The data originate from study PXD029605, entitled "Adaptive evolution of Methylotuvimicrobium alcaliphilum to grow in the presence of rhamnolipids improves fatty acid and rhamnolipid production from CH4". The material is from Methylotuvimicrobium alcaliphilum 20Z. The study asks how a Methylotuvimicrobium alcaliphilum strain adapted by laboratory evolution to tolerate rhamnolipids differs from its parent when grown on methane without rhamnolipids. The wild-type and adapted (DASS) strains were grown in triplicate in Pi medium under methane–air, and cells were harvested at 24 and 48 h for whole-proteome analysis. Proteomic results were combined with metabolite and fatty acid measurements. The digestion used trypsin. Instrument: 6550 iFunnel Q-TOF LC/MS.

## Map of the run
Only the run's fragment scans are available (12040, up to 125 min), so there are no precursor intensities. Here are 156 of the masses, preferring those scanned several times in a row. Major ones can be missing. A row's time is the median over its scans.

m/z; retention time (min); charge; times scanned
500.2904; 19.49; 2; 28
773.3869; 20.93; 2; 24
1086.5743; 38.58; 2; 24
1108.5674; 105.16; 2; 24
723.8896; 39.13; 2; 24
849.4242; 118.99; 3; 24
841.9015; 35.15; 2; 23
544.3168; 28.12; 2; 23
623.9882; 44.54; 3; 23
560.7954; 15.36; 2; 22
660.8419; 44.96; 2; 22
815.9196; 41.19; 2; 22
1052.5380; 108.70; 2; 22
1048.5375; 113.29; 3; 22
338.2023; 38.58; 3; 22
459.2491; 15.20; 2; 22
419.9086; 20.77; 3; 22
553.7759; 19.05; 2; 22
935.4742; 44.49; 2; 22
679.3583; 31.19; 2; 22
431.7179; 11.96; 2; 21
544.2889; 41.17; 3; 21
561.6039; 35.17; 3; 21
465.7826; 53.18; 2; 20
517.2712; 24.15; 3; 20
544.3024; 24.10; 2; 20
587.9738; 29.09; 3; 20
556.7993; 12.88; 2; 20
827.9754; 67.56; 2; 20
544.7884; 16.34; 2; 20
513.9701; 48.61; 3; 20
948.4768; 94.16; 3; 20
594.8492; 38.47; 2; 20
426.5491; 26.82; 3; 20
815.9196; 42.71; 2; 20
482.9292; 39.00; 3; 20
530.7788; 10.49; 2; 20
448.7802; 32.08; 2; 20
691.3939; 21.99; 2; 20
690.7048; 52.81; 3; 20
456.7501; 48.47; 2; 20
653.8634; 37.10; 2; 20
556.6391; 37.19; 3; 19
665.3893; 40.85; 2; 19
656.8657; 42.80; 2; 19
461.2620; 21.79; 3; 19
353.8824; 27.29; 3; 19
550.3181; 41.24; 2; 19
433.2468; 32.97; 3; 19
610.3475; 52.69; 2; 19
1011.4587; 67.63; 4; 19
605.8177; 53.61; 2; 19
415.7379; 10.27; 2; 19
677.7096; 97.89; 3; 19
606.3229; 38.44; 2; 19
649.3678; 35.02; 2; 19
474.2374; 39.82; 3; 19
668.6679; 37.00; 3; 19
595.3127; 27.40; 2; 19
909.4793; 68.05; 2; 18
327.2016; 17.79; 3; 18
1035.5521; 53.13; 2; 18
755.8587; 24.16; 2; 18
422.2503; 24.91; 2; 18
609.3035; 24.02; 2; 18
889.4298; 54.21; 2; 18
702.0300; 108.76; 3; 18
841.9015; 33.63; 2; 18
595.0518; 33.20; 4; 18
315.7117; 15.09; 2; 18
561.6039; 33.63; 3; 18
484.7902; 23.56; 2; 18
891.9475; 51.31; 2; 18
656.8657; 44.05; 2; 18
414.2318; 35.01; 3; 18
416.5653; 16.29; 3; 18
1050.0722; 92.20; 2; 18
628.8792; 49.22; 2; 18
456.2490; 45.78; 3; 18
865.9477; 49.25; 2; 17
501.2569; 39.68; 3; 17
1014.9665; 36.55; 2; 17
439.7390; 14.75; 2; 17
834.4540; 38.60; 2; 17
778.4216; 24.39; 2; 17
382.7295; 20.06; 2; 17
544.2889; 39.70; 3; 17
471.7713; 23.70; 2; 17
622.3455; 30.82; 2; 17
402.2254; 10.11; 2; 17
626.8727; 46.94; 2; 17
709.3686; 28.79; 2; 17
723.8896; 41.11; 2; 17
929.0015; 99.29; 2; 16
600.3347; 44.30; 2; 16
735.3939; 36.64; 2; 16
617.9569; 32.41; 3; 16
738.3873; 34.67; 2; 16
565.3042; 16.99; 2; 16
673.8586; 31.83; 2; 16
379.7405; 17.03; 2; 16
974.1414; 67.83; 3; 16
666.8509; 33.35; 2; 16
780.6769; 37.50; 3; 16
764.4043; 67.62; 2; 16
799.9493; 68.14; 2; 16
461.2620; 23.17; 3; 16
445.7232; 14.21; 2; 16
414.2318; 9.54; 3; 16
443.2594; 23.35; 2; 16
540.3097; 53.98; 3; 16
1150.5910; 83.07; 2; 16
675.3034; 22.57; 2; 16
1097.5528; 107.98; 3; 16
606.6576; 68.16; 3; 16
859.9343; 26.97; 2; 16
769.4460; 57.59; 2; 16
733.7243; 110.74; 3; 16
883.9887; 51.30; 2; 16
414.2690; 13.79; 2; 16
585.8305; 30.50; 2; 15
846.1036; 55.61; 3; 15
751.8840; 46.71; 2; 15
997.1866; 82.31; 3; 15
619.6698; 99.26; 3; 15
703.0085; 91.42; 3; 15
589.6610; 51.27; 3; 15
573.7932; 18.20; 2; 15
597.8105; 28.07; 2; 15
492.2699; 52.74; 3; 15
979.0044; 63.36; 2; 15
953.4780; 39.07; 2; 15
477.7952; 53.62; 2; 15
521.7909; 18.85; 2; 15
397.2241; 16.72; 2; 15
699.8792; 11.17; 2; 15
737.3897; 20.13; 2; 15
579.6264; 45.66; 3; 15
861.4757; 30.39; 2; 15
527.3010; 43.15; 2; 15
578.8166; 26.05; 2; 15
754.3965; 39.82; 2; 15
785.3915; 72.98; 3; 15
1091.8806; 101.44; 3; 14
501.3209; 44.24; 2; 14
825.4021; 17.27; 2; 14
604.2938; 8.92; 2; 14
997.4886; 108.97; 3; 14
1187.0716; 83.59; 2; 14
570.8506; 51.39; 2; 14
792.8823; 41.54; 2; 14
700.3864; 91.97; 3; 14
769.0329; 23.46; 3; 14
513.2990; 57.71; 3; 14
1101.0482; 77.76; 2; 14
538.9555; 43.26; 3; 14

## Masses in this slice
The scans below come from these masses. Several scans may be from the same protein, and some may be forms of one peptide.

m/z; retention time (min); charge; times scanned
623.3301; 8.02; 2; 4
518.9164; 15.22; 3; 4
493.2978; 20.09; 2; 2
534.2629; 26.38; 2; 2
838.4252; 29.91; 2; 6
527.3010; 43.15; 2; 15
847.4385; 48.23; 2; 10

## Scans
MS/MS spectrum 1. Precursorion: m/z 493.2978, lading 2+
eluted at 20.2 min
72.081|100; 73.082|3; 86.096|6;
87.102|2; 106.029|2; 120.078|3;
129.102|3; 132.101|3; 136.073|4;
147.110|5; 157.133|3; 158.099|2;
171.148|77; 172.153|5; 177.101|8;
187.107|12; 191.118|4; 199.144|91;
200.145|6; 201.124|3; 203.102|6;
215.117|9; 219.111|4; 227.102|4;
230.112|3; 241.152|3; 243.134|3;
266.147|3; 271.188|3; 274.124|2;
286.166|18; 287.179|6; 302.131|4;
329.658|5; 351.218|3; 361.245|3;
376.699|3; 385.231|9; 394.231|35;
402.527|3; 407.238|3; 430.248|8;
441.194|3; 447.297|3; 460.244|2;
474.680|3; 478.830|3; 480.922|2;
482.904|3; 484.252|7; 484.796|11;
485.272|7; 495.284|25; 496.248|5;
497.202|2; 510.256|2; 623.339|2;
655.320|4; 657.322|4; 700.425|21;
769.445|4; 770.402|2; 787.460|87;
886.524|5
What each peak is: 361.245 y3; 700.425 y6; 787.460 y7; 394.231 y7++; 886.524 y8; 199.144 b2; 129.102 y1-H2O; 769.445 y7-H2O; 385.231 y7-H2O++; 171.148 a2; 187.107 int(VS); 227.102 int(PE); 243.134 int(EI); 72.081 imm(V); 86.096 imm(L/I); 172.153 a2 iso1
Possible peptides:
- VVSPEITLK | 95%

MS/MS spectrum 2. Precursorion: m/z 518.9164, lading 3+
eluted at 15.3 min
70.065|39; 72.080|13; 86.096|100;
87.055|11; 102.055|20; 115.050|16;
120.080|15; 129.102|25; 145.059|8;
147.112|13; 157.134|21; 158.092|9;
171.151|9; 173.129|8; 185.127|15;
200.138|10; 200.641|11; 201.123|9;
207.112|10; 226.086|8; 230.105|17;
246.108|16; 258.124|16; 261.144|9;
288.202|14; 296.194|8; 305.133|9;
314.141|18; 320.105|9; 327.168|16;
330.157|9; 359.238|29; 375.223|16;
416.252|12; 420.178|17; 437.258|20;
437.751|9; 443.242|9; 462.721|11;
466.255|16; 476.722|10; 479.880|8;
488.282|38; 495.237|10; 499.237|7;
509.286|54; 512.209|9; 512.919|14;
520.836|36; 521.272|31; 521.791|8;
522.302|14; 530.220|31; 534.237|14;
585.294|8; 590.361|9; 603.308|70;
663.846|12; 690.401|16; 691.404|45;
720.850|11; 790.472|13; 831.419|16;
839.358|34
What each peak is: 288.202 y2; 359.238 y3; 488.282 y4; 603.308 y5; 831.419 y7; 720.850 y13++; 115.050 b2; 530.220 b6; 314.141 b7++; 839.358 b9; 420.178 b9++; 476.722 b10++; 534.237 b11++; 158.092 y1-NH3; 585.294 y5-H2O; 512.209 b6-H2O; 305.133 b7-H2O++; 87.055 a2; 157.134 int(AI-CO); 185.127 int(AI); 70.065 imm(P); 86.096 imm(L/I); 102.055 imm(E)
Possible peptides:
- GGDDKGPPDLDEAIR | 99%

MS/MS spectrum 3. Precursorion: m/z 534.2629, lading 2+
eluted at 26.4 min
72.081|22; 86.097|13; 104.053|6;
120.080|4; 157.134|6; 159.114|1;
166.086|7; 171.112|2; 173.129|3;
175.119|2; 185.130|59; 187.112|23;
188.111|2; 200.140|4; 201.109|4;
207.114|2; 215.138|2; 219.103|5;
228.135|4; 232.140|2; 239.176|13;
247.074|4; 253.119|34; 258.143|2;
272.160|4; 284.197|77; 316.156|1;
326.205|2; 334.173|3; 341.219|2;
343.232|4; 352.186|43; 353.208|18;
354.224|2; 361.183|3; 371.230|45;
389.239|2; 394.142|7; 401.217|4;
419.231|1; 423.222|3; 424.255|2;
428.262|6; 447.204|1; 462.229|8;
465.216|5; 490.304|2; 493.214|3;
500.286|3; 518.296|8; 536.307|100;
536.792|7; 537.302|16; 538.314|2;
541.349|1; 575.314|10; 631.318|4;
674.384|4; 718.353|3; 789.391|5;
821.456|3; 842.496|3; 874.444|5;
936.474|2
What each peak is: 175.119 y1; 232.140 y2; 361.183 y3; 462.229 y4; 575.314 y5; 674.384 y6; 821.456 y7; 936.474 y8; 247.074 b2; 394.142 b3; 493.214 b4; 465.216 a4; 72.081 imm(V); 86.097 imm(L/I); 104.053 imm(M); 120.080 imm(F)
Possible peptides:
- MDFVLTEGR | 90%

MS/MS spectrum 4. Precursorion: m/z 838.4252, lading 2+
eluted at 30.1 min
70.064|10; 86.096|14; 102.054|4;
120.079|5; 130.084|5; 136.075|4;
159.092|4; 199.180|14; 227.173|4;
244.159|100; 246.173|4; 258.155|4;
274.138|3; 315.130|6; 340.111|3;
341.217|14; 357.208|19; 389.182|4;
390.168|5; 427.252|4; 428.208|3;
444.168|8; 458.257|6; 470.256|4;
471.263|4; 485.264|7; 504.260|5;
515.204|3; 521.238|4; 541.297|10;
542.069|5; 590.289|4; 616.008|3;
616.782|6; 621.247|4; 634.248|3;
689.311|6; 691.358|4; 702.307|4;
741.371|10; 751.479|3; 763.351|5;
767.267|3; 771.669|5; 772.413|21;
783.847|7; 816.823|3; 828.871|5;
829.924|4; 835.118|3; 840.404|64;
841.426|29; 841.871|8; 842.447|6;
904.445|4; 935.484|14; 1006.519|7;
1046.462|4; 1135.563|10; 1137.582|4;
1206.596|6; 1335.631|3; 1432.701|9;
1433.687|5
What each peak is: 772.413 y7; 935.484 y8; 1006.519 y9; 1135.563 y10; 1206.596 y11; 1335.631 y12; 227.173 b2; 341.217 b3; 470.256 b4; 541.297 b5; 741.371 b7; 904.445 b8; 1432.701 b13; 130.084 y1-NH3; 199.180 a2; 829.924 p-NH3++; 315.130 int(NEA); 444.168 int(NEAE); 70.064 imm(P); 86.096 imm(L/I); 102.054 imm(E); 136.075 imm(Y)
Possible peptides:
- LINEAEAYSNDVIPK | 99%

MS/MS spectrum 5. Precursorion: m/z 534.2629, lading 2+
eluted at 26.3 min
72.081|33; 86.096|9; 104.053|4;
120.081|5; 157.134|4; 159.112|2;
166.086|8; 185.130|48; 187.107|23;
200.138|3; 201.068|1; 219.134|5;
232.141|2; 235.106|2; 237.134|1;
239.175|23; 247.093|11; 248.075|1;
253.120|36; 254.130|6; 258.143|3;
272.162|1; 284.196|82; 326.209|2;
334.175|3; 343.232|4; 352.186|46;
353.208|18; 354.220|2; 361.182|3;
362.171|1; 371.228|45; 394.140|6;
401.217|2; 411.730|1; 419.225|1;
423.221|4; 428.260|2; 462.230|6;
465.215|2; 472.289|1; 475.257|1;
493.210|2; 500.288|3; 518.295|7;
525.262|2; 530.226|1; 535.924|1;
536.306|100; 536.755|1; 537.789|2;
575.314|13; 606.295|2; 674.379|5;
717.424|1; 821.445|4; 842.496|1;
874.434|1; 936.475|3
Same precursor as scan 3 and at about the same time. Shared peaks include that scan's b4, y2, y3, y4, y5, y6, y7 and y8.
What each peak is: 232.141 y2; 361.182 y3; 462.230 y4; 575.314 y5; 674.379 y6; 821.445 y7; 936.475 y8; 394.140 b3; 493.210 b4; 606.295 b5; 465.215 a4; 525.262 p-H2O++; 72.081 imm(V); 86.096 imm(L/I); 104.053 imm(M); 120.081 imm(F)
Possible peptides:
- MDFVLTEGR | 99%

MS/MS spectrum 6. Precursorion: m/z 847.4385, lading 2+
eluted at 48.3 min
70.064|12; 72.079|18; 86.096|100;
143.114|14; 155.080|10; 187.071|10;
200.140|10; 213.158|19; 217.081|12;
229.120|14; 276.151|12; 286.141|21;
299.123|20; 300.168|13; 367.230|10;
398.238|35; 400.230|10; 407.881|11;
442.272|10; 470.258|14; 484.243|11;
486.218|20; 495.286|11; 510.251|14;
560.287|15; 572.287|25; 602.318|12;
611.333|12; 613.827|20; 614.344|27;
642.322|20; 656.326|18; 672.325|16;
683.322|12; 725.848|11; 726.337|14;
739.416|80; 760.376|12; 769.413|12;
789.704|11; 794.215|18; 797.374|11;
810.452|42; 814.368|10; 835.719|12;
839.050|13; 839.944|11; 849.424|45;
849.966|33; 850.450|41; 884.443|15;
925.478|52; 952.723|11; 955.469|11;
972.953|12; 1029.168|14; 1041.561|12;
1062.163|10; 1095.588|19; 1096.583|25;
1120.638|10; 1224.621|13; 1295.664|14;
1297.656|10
What each peak is: 398.238 y4; 739.416 y7; 810.452 y8; 925.478 y9; 1095.588 y11; 1224.621 y12; 1295.664 y13; 470.258 b5; 656.326 b7; 769.413 b8; 884.443 b9; 955.469 b10; 286.141 int(GID); 70.064 imm(P); 86.096 imm(L/I); 1096.583 y11 iso1
Possible peptides:
- LGIDAEGLDAPPFPGPK | 99%

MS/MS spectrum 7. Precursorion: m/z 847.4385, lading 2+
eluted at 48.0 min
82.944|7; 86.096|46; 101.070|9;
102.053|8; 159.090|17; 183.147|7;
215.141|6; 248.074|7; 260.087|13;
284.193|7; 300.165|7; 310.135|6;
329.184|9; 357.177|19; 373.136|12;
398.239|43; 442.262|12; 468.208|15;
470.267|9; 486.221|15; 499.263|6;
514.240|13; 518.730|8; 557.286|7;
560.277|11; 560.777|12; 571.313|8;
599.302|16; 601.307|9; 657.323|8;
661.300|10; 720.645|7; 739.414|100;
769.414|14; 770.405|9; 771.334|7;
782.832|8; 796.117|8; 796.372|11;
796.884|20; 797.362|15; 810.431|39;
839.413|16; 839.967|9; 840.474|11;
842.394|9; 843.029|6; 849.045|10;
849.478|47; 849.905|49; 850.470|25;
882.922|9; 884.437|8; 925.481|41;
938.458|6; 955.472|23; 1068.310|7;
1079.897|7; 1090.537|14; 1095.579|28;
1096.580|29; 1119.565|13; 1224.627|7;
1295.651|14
The same precursor as scan 6 and at about the same time. The peaks in common include scan 6's b9, b10, y4, y7, y9, y11, y12 and y13.
What each peak is: 398.239 y4; 739.414 y7; 925.481 y9; 1095.579 y11; 1224.627 y12; 1295.651 y13; 284.193 b3; 470.267 b5; 599.302 b6; 769.414 b8; 884.437 b9; 955.472 b10; 357.177 int(GIDA); 373.136 int(DAEG); 86.096 imm(L/I); 1096.580 y11 iso1
Possible peptides:
- LGIDAEGLDAPPFPGPK | 99%

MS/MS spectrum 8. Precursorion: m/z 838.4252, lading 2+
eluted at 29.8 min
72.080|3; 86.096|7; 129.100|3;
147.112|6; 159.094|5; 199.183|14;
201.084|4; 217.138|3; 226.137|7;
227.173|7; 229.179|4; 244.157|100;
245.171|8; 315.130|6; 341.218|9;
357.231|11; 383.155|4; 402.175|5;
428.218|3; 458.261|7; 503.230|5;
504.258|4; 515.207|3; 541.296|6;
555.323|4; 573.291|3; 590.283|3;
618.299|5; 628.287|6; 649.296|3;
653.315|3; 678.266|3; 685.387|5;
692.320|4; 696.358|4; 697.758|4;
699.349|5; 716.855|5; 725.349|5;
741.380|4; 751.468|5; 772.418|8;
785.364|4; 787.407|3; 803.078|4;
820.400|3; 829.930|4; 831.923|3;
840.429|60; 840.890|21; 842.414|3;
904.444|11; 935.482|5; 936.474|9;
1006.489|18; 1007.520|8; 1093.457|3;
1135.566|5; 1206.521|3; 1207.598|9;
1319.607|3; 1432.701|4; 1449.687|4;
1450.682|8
The same precursor as scan 4 and at about the same time. The peaks in common include that scan's b3, b5, b7, b8, b13, y7, y8 and y10.
What each peak is: 147.112 y1; 685.387 y6; 772.418 y7; 935.482 y8; 1135.566 y10; 1449.687 y13; 725.349 y13++; 227.173 b2; 341.218 b3; 541.296 b5; 741.380 b7; 904.444 b8; 1319.607 b12; 1432.701 b13; 653.315 b6-NH3; 199.183 a2; 829.930 p-NH3++; 315.130 int(NEA); 72.080 imm(V); 86.096 imm(L/I)
Possible peptides:
- LINEAEAYSNDVIPK | 99%

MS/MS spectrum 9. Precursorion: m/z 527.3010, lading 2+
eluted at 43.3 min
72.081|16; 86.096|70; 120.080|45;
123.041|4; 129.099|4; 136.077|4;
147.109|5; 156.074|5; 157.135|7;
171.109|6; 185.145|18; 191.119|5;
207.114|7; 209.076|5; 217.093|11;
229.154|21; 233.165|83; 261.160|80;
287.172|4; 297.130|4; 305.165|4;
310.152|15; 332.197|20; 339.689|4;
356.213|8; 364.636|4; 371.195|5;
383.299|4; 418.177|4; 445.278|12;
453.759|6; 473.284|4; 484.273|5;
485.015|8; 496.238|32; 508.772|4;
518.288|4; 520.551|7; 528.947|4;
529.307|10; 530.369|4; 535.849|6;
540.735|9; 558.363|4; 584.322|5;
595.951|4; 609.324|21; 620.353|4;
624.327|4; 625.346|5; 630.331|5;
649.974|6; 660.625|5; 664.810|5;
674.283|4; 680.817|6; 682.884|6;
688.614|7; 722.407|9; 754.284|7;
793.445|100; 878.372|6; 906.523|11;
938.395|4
What each peak is: 496.238 y4; 609.324 y5; 305.165 y5++; 722.407 y6; 793.445 y7; 906.523 y8; 261.160 b2; 332.197 b3; 445.278 b4; 558.363 b5; 233.165 a2; 530.369 a5; 86.096 imm(L/I); 120.080 imm(F); 136.077 imm(Y)
Possible peptides:
- FLALLGEYK | 99%

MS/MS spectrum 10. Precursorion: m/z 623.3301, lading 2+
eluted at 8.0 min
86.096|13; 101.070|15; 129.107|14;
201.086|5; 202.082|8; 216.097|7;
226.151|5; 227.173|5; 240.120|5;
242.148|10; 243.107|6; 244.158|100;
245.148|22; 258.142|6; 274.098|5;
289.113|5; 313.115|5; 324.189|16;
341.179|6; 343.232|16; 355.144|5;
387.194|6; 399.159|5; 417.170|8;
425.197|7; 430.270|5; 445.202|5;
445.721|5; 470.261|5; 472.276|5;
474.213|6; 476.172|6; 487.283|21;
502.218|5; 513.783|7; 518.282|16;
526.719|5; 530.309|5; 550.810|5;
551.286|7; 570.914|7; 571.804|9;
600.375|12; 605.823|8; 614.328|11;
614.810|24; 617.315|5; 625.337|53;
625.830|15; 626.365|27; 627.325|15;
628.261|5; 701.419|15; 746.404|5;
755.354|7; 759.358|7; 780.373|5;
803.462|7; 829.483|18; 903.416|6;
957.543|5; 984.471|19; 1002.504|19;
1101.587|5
What each peak is: 343.232 y3; 430.270 y4; 487.283 y5; 600.375 y6; 701.419 y7; 829.483 y8; 957.543 y9; 1101.587 y11; 202.082 b3; 289.113 b4; 417.170 b5; 759.358 b8; 903.416 b10; 1002.504 b11; 470.261 y5-NH3; 513.783 y10-H2O++; 399.159 b5-H2O; 628.261 b7-H2O; 984.471 b11-H2O; 614.328 p-H2O++; 614.810 p-NH3++; 258.142 int(LGS); 341.179 int(GSVP); 445.202 int(SQQT); 86.096 imm(L/I); 101.070 imm(Q)
Possible peptides:
- SGGSQQTLGSVPK | 90%

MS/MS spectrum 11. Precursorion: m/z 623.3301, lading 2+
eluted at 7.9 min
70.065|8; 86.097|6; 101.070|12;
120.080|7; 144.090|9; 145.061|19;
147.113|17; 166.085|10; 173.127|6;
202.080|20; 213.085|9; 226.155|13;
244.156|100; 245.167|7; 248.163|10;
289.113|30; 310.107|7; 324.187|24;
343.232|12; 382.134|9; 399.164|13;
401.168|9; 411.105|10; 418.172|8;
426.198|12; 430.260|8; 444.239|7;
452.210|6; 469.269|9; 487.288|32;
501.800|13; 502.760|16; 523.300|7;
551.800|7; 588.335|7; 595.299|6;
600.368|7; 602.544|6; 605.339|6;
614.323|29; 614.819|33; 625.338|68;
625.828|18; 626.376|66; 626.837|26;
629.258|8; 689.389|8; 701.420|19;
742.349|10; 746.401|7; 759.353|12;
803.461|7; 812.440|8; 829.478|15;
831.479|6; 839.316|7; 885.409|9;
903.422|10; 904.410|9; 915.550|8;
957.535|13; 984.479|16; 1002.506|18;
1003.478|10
The same precursor as scan 10 and at about the same time. Recurring here: that scan's b10, y3, y4, y5, y6, y7, y8 and y9.
What each peak is: 147.113 y1; 343.232 y3; 430.260 y4; 487.288 y5; 600.368 y6; 701.420 y7; 829.478 y8; 957.535 y9; 145.061 b2; 202.080 b3; 289.113 b4; 759.353 b8; 903.422 b10; 226.155 y2-H2O; 469.269 y5-H2O; 812.440 y8-NH3; 399.164 b5-H2O; 629.258 b7-NH3; 742.349 b8-NH3; 885.409 b10-H2O; 984.479 b11-H2O; 614.323 p-H2O++; 614.819 p-NH3++; 70.065 imm(P); 86.097 imm(L/I); 101.070 imm(Q)
Possible peptides:
- SGGSQQTLGSVPK | 90%

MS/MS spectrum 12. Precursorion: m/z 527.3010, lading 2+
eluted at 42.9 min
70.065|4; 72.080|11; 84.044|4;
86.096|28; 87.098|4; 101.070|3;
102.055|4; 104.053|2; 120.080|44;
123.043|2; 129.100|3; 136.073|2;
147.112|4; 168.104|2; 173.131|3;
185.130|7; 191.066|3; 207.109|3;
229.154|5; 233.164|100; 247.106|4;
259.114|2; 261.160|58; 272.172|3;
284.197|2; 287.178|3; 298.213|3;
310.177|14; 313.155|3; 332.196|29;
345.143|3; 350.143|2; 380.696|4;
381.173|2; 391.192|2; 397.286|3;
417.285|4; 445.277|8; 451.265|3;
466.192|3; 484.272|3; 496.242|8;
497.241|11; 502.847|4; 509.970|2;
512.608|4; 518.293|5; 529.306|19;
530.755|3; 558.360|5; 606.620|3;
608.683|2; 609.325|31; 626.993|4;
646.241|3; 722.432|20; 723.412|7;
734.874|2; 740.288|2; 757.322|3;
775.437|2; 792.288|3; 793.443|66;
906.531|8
The same precursor as scan 9 and at about the same time. Recurring here: that scan's b2, b3, b4, b5, y4, y5, y7 and y8.
What each peak is: 147.112 y1; 310.177 y2; 496.242 y4; 609.325 y5; 793.443 y7; 906.531 y8; 261.160 b2; 332.196 b3; 445.277 b4; 558.360 b5; 129.100 y1-H2O; 775.437 y7-H2O; 233.164 a2; 417.285 a4; 518.293 p-H2O++; 185.130 int(LA); 284.197 int(LLG); 298.213 int(LAL); 84.044 imm(E-H2O); 86.096 imm(L/I); 102.055 imm(E); 120.080 imm(F); 136.073 imm(Y)
Possible peptides:
- FLALLGEYK | 99%

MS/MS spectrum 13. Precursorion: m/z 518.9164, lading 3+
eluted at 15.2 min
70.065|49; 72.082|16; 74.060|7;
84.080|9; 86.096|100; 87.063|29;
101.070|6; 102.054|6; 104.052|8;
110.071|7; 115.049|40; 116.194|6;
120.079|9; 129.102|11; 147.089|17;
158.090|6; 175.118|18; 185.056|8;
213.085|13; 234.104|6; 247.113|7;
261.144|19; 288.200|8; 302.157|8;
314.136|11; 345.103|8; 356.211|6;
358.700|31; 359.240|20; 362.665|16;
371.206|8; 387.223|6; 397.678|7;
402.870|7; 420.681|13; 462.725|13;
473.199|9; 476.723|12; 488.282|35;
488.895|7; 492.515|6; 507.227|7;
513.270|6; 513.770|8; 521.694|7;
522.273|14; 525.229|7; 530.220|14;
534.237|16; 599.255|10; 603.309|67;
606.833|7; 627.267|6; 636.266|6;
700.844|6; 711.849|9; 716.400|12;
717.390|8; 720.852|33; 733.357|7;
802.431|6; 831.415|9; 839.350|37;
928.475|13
Same precursor as scan 2 and at about the same time. Recurring here: scan 2's b10++, b11++, y2, y3, y4, y5, y7 and y13++.
What each peak is: 175.118 y1; 288.200 y2; 359.240 y3; 488.282 y4; 603.309 y5; 302.157 y5++; 716.400 y6; 358.700 y6++; 831.415 y7; 928.475 y8; 513.270 y9++; 720.852 y13++; 115.049 b2; 345.103 b4; 473.199 b5; 530.220 b6; 627.267 b7; 314.136 b7++; 362.665 b8++; 839.350 b9; 476.723 b10++; 534.237 b11++; 158.090 y1-NH3; 711.849 y13-H2O++; 525.229 b11-H2O++; 213.085 int(PD); 70.065 imm(P); 84.080 imm(K-NH3); 86.096 imm(L/I); 102.054 imm(E); 513.770 y9++ iso1
Possible peptides:
- GGDDKGPPDLDEAIR | 99%

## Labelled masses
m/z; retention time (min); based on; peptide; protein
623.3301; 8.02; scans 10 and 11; SGGSQQTLGSVPK; hflK
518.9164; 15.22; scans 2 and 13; GGDDKGPPDLDEAIR; hflK
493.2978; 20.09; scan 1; VVSPEITLK; hflK
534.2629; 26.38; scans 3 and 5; MDFVLTEGR; hflK
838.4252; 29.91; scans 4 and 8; LINEAEAYSNDVIPK; hflK
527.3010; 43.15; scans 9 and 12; FLALLGEYK; hflK
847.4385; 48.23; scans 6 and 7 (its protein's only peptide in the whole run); LGIDAEGLDAPPFPGPK; Probable Fe(2+)-trafficking protein (G4T0L5) (rests on one peptide)

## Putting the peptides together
- Scans 1, 2, 3, 4, 5, 8, 9, 10, 11, 12 and 13: 6 peptides of Protein HflK (hflK, G4T2J8). These scans cover residues 18-32, 128-140, 172-180, 196-204, 259-273 and 303-311 of its 394 residues.